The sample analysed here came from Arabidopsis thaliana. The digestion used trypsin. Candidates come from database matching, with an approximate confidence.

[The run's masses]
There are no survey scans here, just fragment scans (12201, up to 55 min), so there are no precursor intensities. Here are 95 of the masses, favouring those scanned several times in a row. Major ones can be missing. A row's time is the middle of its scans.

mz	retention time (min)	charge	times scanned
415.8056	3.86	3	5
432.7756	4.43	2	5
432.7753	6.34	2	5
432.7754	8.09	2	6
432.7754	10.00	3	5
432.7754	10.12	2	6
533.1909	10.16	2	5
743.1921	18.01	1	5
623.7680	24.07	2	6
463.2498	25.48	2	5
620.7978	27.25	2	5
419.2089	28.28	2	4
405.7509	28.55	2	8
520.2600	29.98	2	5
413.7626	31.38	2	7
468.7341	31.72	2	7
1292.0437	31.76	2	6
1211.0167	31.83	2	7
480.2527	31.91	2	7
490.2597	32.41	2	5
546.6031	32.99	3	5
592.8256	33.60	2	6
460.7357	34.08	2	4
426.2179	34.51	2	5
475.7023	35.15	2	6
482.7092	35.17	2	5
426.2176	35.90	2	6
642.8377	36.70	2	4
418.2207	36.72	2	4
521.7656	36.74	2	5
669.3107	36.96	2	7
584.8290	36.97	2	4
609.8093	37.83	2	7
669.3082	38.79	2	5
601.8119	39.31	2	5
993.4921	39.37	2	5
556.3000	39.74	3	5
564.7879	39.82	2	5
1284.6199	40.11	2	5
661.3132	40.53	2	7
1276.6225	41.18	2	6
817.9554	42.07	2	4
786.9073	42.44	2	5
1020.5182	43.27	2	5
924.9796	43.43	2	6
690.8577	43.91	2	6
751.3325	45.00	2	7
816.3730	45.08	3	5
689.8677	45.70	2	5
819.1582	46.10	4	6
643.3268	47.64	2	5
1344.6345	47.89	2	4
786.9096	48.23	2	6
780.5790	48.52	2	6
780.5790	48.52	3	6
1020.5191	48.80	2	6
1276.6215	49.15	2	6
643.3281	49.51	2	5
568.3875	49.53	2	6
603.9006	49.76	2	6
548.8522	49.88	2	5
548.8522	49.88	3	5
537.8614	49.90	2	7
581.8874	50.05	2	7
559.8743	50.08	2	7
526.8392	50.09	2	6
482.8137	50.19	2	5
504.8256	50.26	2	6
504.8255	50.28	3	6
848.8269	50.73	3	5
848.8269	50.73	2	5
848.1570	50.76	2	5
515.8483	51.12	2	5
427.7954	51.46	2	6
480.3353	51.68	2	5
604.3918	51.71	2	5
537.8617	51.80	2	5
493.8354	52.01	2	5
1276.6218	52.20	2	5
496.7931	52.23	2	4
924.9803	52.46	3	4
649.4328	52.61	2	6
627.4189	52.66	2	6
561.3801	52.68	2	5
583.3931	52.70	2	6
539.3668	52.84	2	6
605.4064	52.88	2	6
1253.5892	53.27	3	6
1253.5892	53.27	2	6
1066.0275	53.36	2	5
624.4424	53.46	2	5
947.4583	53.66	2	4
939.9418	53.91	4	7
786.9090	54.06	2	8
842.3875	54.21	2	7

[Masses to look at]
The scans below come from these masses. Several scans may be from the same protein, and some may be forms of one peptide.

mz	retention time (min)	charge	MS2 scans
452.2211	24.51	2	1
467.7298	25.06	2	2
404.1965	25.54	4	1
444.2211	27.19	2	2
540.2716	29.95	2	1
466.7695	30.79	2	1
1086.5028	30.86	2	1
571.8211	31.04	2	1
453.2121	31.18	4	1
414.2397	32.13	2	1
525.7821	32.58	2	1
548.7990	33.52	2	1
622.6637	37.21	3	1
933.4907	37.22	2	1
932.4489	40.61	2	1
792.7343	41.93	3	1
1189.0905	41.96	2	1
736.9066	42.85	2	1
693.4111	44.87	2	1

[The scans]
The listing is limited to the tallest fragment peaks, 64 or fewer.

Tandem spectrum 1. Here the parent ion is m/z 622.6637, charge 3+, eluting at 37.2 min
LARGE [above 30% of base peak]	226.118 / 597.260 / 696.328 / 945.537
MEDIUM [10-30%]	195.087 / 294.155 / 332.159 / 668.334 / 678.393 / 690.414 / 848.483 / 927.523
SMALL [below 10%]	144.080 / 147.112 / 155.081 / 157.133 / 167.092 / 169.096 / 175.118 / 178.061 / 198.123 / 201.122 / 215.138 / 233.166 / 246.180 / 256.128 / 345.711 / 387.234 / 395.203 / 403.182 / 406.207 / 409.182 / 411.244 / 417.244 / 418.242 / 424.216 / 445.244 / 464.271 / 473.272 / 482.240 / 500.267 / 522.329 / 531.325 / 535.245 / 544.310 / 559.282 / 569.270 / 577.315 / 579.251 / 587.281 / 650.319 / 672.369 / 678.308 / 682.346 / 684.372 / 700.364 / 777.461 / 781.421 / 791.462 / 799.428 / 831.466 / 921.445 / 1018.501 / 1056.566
Assignment: GHVTSDVPQPGTPAYIVK
ID confidence: very high
Annotated peaks:
147.112 → y1
155.081 → int(PG)
167.092 → a2
169.096 → int(PA)
195.087 → b2
198.123 → int(PQ-CO)
201.122 → int(VT)
226.118 → int(PQ)
246.180 → y2
256.128 → int(PGT)
294.155 → b3
332.159 → int(PAY)
345.711 → y6 2+
387.234 → y7-H2O 2+
395.203 → b4
403.182 → int(VTSD)
424.216 → int(PGTPA)
445.244 → int(PAYI)
464.271 → y9-H2O 2+
473.272 → y9 2+
482.240 → b5
522.329 → y4
544.310 → int(PAYIV)
569.270 → a6
577.315 → y11-NH3 2+
579.251 → b6-H2O
587.281 → int(PGTPAY)
597.260 → b6
668.334 → a7
690.414 → y6
696.328 → b7
791.462 → y7
831.466 → y8-NH3
848.483 → y8
921.445 → b9
927.523 → y9-H2O
945.537 → y9
1018.501 → b10
1056.566 → y10-NH3

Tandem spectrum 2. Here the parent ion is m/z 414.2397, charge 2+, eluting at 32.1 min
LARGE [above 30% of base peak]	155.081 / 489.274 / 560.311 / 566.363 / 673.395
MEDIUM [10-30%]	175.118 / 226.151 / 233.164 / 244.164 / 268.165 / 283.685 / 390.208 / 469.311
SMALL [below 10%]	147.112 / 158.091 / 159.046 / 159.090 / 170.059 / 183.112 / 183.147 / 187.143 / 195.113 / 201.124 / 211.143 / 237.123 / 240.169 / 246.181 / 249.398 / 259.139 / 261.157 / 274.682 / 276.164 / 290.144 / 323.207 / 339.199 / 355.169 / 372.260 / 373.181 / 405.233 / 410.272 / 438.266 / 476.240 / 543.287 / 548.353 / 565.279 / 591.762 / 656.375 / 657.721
Assignment: GPLAVNTR
ID confidence: very high
Annotated peaks:
155.081 → b2
158.091 → y1-NH3
175.118 → y1
183.147 → int(PL-CO)
211.143 → int(PL)
240.169 → a3
259.139 → y2-NH3
268.165 → b3
276.164 → y2
339.199 → b4
373.181 → y3-NH3
390.208 → y3
405.233 → prec-H2O 2+
410.272 → a5
438.266 → b5
489.274 → y4
543.287 → y5-NH3
560.311 → y5
656.375 → y6-NH3
673.395 → y6

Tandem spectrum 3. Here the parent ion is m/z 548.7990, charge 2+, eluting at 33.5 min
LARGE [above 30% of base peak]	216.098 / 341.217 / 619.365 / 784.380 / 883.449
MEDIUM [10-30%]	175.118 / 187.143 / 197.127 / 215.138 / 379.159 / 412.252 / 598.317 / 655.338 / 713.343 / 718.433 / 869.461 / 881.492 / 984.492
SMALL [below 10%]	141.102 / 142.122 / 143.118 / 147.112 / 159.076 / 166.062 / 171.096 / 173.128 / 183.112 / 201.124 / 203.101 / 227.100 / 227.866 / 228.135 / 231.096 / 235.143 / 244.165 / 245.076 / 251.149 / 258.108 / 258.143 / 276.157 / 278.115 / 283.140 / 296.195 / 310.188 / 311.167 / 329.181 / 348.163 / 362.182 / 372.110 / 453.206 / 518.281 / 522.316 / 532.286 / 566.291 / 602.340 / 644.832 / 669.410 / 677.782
Assignment: TNYVPPHLR
ID confidence: very high
Annotated peaks:
175.118 → y1
216.098 → b2
310.188 → y5 2+
379.159 → b3
522.316 → y4
602.340 → y5-NH3
619.365 → y5
718.433 → y6
881.492 → y7

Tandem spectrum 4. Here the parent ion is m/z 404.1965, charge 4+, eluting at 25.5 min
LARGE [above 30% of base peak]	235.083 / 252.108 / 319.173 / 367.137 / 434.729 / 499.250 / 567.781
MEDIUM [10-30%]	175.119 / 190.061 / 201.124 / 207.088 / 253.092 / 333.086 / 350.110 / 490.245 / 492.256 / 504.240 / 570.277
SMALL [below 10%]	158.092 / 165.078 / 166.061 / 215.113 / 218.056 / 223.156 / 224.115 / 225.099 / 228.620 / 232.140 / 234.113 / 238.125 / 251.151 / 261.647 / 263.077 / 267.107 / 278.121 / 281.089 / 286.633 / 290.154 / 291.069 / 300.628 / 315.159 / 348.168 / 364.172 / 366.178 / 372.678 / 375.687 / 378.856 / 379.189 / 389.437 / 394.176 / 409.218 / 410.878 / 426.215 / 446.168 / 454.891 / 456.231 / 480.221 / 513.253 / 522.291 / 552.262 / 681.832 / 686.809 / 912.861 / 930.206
Assignment: NHDLHEQR[Methyl]GGHSGR
ID confidence: high
Annotated peaks:
158.092 → y1-NH3
175.119 → y1
207.088 → int(HS-H2O)
215.113 → y2-NH3
223.156 → int(LH-CO)
224.115 → a2
225.099 → int(HS)
228.620 → y4 2+
232.140 → y2
235.083 → b2-NH3
251.151 → int(LH)
252.108 → b2
253.092 → int(HD)
267.107 → int(HE)
290.154 → y8 3+
300.628 → b5-NH3 2+
319.173 → y3
350.110 → b3-NH3
366.178 → int(HDL)
367.137 → b3
375.687 → y13 4+
378.856 → y10 3+
426.215 → y8-NH3 2+
434.729 → y8 2+
454.891 → y12 3+
456.231 → y4
480.221 → b4
490.245 → y9-H2O 2+
499.250 → y9 2+
513.253 → y5
552.262 → y6-H2O
567.781 → y10 2+
570.277 → y6
681.832 → y12 2+

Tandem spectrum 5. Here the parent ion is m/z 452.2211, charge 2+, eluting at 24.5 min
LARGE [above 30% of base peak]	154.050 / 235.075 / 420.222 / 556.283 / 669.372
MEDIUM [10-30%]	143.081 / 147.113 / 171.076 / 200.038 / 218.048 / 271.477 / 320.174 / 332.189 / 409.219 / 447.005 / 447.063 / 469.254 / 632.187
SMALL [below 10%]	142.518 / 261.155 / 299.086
Assignment: SM[Oxidation]ISHANK
ID confidence: very high
Annotated peaks:
147.113 → y1
171.076 → b2-CH4SO
235.075 → b2
261.155 → y2
332.189 → y3
409.219 → int(ISHA)
420.222 → prec-CH4SO 2+
469.254 → y4
556.283 → y5
669.372 → y6

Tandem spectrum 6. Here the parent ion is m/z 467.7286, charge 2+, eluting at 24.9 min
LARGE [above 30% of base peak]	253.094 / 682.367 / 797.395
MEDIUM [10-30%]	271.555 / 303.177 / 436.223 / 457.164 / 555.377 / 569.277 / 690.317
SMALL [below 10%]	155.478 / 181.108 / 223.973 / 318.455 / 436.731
Assignment: HDLHEQR
ID confidence: very high
Annotated peaks:
253.094 → b2
303.177 → y2
569.277 → y4
682.367 → y5
797.395 → y6

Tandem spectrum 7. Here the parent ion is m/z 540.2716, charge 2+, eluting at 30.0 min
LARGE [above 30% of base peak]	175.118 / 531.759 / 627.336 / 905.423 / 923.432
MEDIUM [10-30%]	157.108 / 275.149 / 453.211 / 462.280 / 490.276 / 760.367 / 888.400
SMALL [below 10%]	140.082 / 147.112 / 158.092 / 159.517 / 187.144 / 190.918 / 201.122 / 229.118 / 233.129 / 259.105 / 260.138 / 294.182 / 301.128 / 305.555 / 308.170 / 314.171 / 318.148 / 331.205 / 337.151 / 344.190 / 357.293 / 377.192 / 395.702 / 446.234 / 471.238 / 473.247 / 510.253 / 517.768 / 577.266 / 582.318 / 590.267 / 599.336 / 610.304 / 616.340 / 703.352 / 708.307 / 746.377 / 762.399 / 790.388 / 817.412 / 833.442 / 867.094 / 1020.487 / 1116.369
Assignment: RYGIHYDR
ID confidence: very high
Annotated peaks:
157.108 → y1-H2O
158.092 → y1-NH3
175.118 → y1
301.128 → int(HY)
308.170 → int(GIH)
314.171 → b5 2+
377.192 → b3
395.702 → b6 2+
453.211 → y3
462.280 → a4
473.247 → b4-NH3
490.276 → b4
531.759 → prec-NH3 2+
590.267 → y4
599.336 → a5
610.304 → b5-NH3
627.336 → b5
703.352 → y5
760.367 → y6
888.400 → b7-NH3
905.423 → b7
923.432 → y7

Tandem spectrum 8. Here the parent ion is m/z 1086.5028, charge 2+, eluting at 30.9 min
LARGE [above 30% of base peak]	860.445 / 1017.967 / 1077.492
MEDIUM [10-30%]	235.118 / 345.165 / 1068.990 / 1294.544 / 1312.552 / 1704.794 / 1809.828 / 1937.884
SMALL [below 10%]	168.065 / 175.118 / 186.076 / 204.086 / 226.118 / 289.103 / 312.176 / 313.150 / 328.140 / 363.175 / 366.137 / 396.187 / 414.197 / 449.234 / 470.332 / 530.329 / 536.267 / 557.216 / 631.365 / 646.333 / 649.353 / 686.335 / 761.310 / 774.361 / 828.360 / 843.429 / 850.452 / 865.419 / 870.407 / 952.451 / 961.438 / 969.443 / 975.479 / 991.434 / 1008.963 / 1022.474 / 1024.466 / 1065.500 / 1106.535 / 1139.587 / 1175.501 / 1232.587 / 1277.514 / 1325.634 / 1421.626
Assignment: HPQSTLSNSNMDPNLSHHR
ID confidence: very high
Annotated peaks:
175.118 → y1
226.118 → int(PQ)
235.118 → b2
312.176 → y2
313.150 → int(PQS)
345.165 → b3-H2O
363.175 → b3
414.197 → int(PQST)
449.234 → y3
536.267 → y4
646.333 → b6-H2O
649.353 → y5
686.335 → int(PNLSHH)
843.429 → y7-NH3
860.445 → y7
865.419 → b8
952.451 → b9
969.443 → y17 2+
975.479 → y8
1008.963 → y18-H2O 2+
1017.967 → y18 2+
1077.492 → prec-H2O 2+
1294.544 → b12-H2O
1312.552 → b12
1421.626 → y12
1704.794 → y15-H2O
1809.828 → y16
1937.884 → y17

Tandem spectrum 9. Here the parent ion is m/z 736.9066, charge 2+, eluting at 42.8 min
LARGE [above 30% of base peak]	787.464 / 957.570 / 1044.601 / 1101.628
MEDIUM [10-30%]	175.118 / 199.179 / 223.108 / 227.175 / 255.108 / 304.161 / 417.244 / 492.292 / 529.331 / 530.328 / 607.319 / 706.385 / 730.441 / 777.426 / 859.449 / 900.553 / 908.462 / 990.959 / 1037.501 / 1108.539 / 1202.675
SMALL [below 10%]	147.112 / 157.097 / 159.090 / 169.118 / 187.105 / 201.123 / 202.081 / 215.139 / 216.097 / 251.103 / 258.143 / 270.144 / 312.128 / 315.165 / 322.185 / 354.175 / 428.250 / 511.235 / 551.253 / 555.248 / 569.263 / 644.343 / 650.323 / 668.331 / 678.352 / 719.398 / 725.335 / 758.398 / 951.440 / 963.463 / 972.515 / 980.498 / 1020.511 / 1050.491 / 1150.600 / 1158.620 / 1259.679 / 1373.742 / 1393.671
Assignment: VGGGTGSGLGSLLLER
ID confidence: very high
Annotated peaks:
157.097 → b2
175.118 → y1
199.179 → int(LL-CO)
201.123 → int(SL)
202.081 → int(GSG)
216.097 → int(GGT)
227.175 → int(LL)
258.143 → int(SGL)
304.161 → y2
315.165 → int(GSGL)
354.175 → b5-H2O
417.244 → y3
530.328 → y4
555.248 → b8-H2O
668.331 → b9-H2O
730.441 → y6
787.464 → y7
900.553 → y8
957.570 → y9
1044.601 → y10
1101.628 → y11
1202.675 → y12
1373.742 → y15

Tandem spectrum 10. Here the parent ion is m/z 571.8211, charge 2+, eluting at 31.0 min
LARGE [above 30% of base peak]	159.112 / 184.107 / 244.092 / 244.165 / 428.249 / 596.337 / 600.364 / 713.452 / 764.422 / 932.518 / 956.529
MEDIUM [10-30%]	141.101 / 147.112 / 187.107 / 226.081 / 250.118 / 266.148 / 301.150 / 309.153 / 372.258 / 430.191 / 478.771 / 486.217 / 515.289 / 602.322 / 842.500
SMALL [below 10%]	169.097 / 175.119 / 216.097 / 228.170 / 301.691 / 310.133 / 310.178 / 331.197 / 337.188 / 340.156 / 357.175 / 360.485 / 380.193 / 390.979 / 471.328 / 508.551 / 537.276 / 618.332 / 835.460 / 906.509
Assignment: SVNEIEVKPK
ID confidence: high
Annotated peaks:
147.112 → y1
159.112 → a2
169.097 → b2-H2O
187.107 → b2
244.165 → y2
301.150 → b3
357.175 → int(NEI)
372.258 → y3
430.191 → b4
471.328 → y4
478.771 → y8 2+
486.217 → int(NEIE)
600.364 → y5
713.452 → y6
842.500 → y7
956.529 → y8

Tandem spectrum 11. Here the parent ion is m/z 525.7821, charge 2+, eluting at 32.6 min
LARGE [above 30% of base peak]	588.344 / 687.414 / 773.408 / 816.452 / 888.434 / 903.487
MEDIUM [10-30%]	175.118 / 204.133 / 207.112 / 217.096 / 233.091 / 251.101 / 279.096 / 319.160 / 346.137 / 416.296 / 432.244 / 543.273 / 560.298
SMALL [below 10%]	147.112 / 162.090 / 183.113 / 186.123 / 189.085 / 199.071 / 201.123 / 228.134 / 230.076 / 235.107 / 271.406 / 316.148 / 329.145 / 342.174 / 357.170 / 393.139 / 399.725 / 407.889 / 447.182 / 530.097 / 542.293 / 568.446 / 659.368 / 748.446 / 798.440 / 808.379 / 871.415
Assignment: FSEVGDLKR
ID confidence: very high
Annotated peaks:
175.118 → y1
207.112 → a2
217.096 → b2-H2O
235.107 → b2
316.148 → int(SEV)
346.137 → b3-H2O
399.725 → y7-H2O 2+
416.296 → y3
588.344 → y5
687.414 → y6
798.440 → y7-H2O
816.452 → y7
903.487 → y8

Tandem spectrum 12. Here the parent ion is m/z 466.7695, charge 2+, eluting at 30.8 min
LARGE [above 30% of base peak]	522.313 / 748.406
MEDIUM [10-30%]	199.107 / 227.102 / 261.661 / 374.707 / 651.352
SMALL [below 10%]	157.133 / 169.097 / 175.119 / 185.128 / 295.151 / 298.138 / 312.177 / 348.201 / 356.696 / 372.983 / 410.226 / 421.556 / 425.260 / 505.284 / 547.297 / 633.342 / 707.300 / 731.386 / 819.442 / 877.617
Assignment: IAPEPLHR
ID confidence: very high
Annotated peaks:
157.133 → a2
169.097 → int(AP)
175.119 → y1
185.128 → b2
199.107 → int(PE-CO)
227.102 → int(PE)
261.661 → y4 2+
295.151 → y2-NH3
298.138 → int(APE)
312.177 → y2
348.201 → int(PLH)
374.707 → y6 2+
410.226 → y7 2+
425.260 → y3
505.284 → y4-NH3
522.313 → y4
633.342 → y5-H2O
651.352 → y5
731.386 → y6-NH3
748.406 → y6
819.442 → y7

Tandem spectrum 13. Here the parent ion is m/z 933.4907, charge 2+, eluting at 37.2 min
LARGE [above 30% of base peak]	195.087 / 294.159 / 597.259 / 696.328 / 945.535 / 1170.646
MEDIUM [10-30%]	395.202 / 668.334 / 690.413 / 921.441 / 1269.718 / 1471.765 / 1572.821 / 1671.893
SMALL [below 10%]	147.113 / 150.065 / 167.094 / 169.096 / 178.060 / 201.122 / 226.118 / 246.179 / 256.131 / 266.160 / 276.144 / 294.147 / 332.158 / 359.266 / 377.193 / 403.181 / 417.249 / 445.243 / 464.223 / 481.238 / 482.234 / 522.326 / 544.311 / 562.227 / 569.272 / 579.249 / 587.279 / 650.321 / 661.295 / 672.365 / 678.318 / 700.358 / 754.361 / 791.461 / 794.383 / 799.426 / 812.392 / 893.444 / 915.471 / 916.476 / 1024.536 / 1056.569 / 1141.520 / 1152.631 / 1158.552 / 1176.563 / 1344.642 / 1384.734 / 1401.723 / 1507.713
Same neutral mass as scan 1, in a different charge state and at about the same time. Recurring here: that scan's b7, b9, y1, y2, y4, y6, y7 and y9.
Assignment: GHVTSDVPQPGTPAYIVK
ID confidence: very high
Annotated peaks:
147.113 → y1
167.094 → a2
169.096 → int(PA)
195.087 → b2
201.122 → int(VT)
226.118 → int(PQ)
246.179 → y2
266.160 → a3
276.144 → b3-H2O
294.159 → b3
332.158 → int(PAY)
359.266 → y3
377.193 → b4-H2O
395.202 → b4
403.181 → int(VTSD)
445.243 → int(PAYI)
464.223 → b5-H2O
481.238 → int(PQPGT)
482.234 → b5
522.326 → y4
544.311 → int(PAYIV)
579.249 → b6-H2O
587.279 → int(PGTPAY)
597.259 → b6
668.334 → a7
678.318 → b7-H2O
690.413 → y6
696.328 → b7
754.361 → b15 2+
791.461 → y7
893.444 → a9
921.441 → b9
945.535 → y9
1056.569 → y10-NH3
1152.631 → y11-H2O
1158.552 → b12-H2O
1170.646 → y11
1176.563 → b12
1269.718 → y12
1344.642 → b14
1384.734 → y13
1471.765 → y14
1507.713 → b15
1572.821 → y15
1671.893 → y16

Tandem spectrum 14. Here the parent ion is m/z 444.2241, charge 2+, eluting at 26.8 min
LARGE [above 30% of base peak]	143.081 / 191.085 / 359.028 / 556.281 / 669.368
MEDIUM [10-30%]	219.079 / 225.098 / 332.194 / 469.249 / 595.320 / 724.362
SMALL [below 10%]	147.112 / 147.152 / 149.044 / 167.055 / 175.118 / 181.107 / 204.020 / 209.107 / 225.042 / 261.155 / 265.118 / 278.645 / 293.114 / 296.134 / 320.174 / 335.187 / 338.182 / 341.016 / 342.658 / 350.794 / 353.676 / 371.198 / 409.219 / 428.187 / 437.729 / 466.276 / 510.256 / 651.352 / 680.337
Compared with scan 5, this peptide measures about 15.99 Da lighter. Shared peaks include scan 5's y1, y2, y3, y4, y5 and y6. Moved by the same mass: that scan's b2 to 219.079.
Assignment: SMISHANK
ID confidence: very high
Annotated peaks:
147.112 → y1
191.085 → a2
219.079 → b2
261.155 → y2
278.645 → y5 2+
296.134 → int(SHA)
320.174 → int(ISH-H2O)
332.194 → y3
335.187 → y6 2+
338.182 → int(ISH)
409.219 → int(ISHA)
469.249 → y4
556.281 → y5
651.352 → y6-H2O
669.368 → y6

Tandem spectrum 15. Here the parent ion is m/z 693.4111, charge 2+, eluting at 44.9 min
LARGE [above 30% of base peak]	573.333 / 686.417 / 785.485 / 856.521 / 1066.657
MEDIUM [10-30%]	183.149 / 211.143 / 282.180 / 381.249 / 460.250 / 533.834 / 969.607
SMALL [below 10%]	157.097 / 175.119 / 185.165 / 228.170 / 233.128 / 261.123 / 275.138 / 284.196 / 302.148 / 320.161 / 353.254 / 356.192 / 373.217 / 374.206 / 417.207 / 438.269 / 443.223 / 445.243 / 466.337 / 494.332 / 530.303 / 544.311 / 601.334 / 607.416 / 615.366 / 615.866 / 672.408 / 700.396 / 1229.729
Assignment: GVYPLAVILSPTR
ID confidence: very high
Annotated peaks:
157.097 → b2
175.119 → y1
183.149 → int(PL-CO)
211.143 → int(PL)
233.128 → int(YP-CO)
261.123 → int(YP)
282.180 → int(PLA)
284.196 → int(LAV)
302.148 → b3-H2O
320.161 → b3
356.192 → y3-NH3
373.217 → y3
374.206 → int(YPL)
381.249 → int(PLAV)
417.207 → b4
443.223 → y4-NH3
445.243 → int(YPLA)
460.250 → y4
494.332 → int(PLAVI)
533.834 → y10 2+
573.333 → y5
601.334 → b6
607.416 → int(PLAVIL)
615.366 → y11 2+
672.408 → a7
686.417 → y6
700.396 → b7
785.485 → y7
856.521 → y8
969.607 → y9
1066.657 → y10
1229.729 → y11

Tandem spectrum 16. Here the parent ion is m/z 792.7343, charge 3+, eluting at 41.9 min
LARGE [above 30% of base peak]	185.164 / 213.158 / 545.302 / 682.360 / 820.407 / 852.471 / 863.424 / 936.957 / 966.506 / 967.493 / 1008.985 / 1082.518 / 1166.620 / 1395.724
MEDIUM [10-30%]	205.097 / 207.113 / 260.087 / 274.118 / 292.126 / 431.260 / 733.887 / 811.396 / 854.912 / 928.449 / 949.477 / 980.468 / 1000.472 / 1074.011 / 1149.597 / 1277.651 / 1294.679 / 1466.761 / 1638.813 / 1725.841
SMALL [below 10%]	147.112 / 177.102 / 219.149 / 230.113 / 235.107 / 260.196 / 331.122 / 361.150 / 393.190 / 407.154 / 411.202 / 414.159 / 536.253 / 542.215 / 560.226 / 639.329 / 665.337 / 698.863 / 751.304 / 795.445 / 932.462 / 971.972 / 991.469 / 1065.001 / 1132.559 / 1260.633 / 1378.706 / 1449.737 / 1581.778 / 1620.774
Assignment: LVFGSFSGDATQSLNGLHNGNLK
ID confidence: very high
Annotated peaks:
147.112 → y1
177.102 → int(FG-CO)
185.164 → a2
205.097 → int(FG)
207.113 → int(SF-CO)
213.158 → b2
230.113 → int(TQ)
235.107 → int(SF)
260.087 → int(SGD)
260.196 → y2
274.118 → int(FGS-H2O)
292.126 → int(FGS)
331.122 → int(SGDA)
407.154 → int(FSGD)
431.260 → y4
545.302 → y5
639.329 → y12-NH3 2+
665.337 → y6-NH3
682.360 → y6
733.887 → y14 2+
795.445 → y7
811.396 → y16-NH3 2+
852.471 → y8
854.912 → y17-NH3 2+
863.424 → y17 2+
928.449 → y18-NH3 2+
936.957 → y18 2+
949.477 → y9-NH3
966.506 → y9
980.468 → y19 2+
1000.472 → y20-NH3 2+
1008.985 → y20 2+
1074.011 → y21-NH3 2+
1082.518 → b11
1149.597 → y11-NH3
1166.620 → y11
1277.651 → y12-NH3
1294.679 → y12
1378.706 → y13-NH3
1395.724 → y13
1449.737 → y14-NH3
1466.761 → y14
1638.813 → y16
1725.841 → y17

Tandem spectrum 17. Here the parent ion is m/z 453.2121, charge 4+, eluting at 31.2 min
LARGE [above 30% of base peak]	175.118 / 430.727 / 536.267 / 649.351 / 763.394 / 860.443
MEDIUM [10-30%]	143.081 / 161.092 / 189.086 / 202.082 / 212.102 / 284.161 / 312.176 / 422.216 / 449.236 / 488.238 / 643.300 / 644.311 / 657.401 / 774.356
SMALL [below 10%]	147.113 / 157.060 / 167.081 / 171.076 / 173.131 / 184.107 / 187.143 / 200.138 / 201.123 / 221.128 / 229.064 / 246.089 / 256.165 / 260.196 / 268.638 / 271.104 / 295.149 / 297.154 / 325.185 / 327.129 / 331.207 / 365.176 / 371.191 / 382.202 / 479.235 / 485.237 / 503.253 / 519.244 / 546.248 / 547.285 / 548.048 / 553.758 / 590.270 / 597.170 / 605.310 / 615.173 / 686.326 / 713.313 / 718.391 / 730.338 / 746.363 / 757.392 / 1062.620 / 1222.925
Relative to scan 8, the neutral mass is about 362.17 Da lighter. The peaks in common include scan 8's y1, y2, y3, y4, y5 and y7. Shifted by that mass: scan 8's b8 to 503.253 (b5 here), b9 to 590.270 (b6 here).
Assignment: STLSNSNMDPNLSHHR
ID confidence: very high
Annotated peaks:
161.092 → a2
171.076 → b2-H2O
175.118 → y1
184.107 → int(PN-CO)
189.086 → b2
201.123 → int(LS)
202.082 → int(SN)
212.102 → int(PN)
246.089 → int(NM)
268.638 → y4 2+
284.161 → b3-H2O
295.149 → y2-NH3
312.176 → y2
325.185 → y5 2+
327.129 → int(DPN)
371.191 → b4-H2O
382.202 → y6 2+
422.216 → y7-NH3 2+
430.727 → y7 2+
449.236 → y3
479.235 → y8-H2O 2+
485.237 → b5-H2O
488.238 → y8 2+
503.253 → b5
519.244 → y4-NH3
536.267 → y4
553.758 → y9 2+
590.270 → b6
649.351 → y5
746.363 → y6-NH3
763.394 → y6
860.443 → y7

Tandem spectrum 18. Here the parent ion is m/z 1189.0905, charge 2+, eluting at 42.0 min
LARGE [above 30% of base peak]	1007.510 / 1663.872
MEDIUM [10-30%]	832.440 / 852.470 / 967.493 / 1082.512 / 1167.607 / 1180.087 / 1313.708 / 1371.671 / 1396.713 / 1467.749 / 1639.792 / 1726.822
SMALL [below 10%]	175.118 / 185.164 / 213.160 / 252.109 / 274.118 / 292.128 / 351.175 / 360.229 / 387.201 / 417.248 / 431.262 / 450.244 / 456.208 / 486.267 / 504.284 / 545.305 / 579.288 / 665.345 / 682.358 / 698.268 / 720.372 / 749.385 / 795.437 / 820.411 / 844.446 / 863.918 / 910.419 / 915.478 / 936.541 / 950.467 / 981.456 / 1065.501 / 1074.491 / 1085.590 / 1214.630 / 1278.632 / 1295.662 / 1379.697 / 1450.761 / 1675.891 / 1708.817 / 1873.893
Compared with scan 16, the neutral mass is about 0.99 Da heavier. Shared peaks include scan 16's b2, b11, y4, y5, y6, y7 and y8. Moved by the same mass: scan 16's y9 to 967.493, y11 to 1167.607, y12 to 1295.662, y13 to 1396.713, y14 to 1467.749.
Assignment: LVFGSFSGDATQSLN[Deamidated]GLHNGNLK
ID confidence: very high
Annotated peaks:
185.164 → a2
213.160 → b2
252.109 → int(HN)
274.118 → int(FGS-H2O)
292.128 → int(FGS)
360.229 → b3
417.248 → b4
431.262 → y4
486.267 → b5-H2O
504.284 → b5
545.305 → y5
665.345 → y6-NH3
682.358 → y6
720.372 → b7-H2O
795.437 → y7
820.411 → y16 2+
852.470 → y8
863.918 → y17 2+
910.419 → b9
950.467 → y9-NH3
967.493 → y9
981.456 → b10
1074.491 → y21-NH3 2+
1082.512 → b11
1167.607 → y11
1180.087 → prec-H2O 2+
1278.632 → y12-NH3
1295.662 → y12
1379.697 → y13-NH3
1396.713 → y13
1467.749 → y14
1639.792 → y16
1708.817 → y17-H2O
1726.822 → y17
1873.893 → y18

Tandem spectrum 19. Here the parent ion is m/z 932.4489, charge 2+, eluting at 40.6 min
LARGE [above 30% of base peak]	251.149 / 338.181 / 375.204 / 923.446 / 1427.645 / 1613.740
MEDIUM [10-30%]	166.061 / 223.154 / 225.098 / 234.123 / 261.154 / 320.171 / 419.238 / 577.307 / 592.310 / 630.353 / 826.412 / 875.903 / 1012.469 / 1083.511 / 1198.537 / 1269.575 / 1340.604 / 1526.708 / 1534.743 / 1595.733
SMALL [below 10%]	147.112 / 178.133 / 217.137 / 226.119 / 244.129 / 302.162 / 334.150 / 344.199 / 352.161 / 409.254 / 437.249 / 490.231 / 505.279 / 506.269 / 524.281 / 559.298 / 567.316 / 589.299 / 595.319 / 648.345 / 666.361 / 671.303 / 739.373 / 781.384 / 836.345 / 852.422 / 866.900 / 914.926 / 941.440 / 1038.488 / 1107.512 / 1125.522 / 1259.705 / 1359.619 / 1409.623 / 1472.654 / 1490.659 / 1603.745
Assignment: LHSVSAADAADSFSMLNK
ID confidence: very high
Annotated peaks:
147.112 → y1
223.154 → a2
225.098 → int(HS)
244.129 → y2-NH3
251.149 → b2
261.154 → y2
320.171 → b3-H2O
338.181 → b3
409.254 → a4
419.238 → b4-H2O
437.249 → b4
505.279 → y4
506.269 → b5-H2O
524.281 → b5
577.307 → b6-H2O
592.310 → y5
595.319 → b6
648.345 → b7-H2O
666.361 → b7
671.303 → b14-H2O 2+
739.373 → y6
781.384 → b8
826.412 → y7
852.422 → b9
866.900 → y17-H2O 2+
875.903 → y17 2+
923.446 → b10
941.440 → y8
1012.469 → y9
1038.488 → b11
1083.511 → y10
1107.512 → b12-H2O
1125.522 → b12
1198.537 → y11
1269.575 → y12
1340.604 → y13
1359.619 → b14
1409.623 → y14-H2O
1427.645 → y14
1472.654 → b15-H2O
1490.659 → b15
1526.708 → y15
1595.733 → y16-H2O
1603.745 → b16
1613.740 → y16

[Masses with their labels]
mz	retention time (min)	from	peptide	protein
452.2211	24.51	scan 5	SM[Oxidation]ISHANK	DUF7798 domain-containing protein (A0A178VMJ6)
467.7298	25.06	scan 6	HDLHEQR	URT1
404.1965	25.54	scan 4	NHDLHEQR[Methyl]GGHSGR	URT1
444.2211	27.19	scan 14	SMISHANK	DUF7798 domain-containing protein (A0A178VMJ6)
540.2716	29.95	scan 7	RYGIHYDR	ALY2
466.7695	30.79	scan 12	IAPEPLHR	CLO (or a close relative)
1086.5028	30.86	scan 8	HPQSTLSNSNMDPNLSHHR	URT1
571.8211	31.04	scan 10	SVNEIEVKPK	BUB3.1 (or a close relative)
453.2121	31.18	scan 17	STLSNSNMDPNLSHHR	URT1
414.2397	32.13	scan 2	GPLAVNTR	ALY3
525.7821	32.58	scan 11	FSEVGDLKR	ALY2
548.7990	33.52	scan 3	TNYVPPHLR	RH52
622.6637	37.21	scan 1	GHVTSDVPQPGTPAYIVK	CLO
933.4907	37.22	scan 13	GHVTSDVPQPGTPAYIVK	CLO
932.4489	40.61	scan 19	LHSVSAADAADSFSMLNK	URT1
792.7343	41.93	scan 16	LVFGSFSGDATQSLNGLHNGNLK	URT1
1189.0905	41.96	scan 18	LVFGSFSGDATQSLN[Deamidated]GLHNGNLK	URT1
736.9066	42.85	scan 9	VGGGTGSGLGSLLLER	TUBA6 (or a close relative)
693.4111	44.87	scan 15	GVYPLAVILSPTR	RH52

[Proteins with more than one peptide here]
- Scans 1, 12 and 13: 2 peptides of 110 kDa U5 small nuclear ribonucleoprotein component CLO (CLO, Q9LNC5). These scans cover residues 810-817 and 869-886 of its 987 residues. 1 of the peptides could also come from a close relative.
- Scans 3 and 15: 2 peptides of DEAD-box ATP-dependent RNA helicase 52 (RH52, Q9M2F9). These scans cover residues 29-37 and 222-234 of its 646 residues.
- Scans 4, 6, 8, 16, 17, 18 and 19: 6 peptides of UTP:RNA uridylyltransferase 1 (URT1, O64642). These scans cover residues 155-177, 189-221 and 321-338 of its 764 residues.
- Scans 7 and 11: 2 peptides of THO complex subunit 4B (ALY2, Q8L719). These scans cover residues 128-143 of its 292 residues.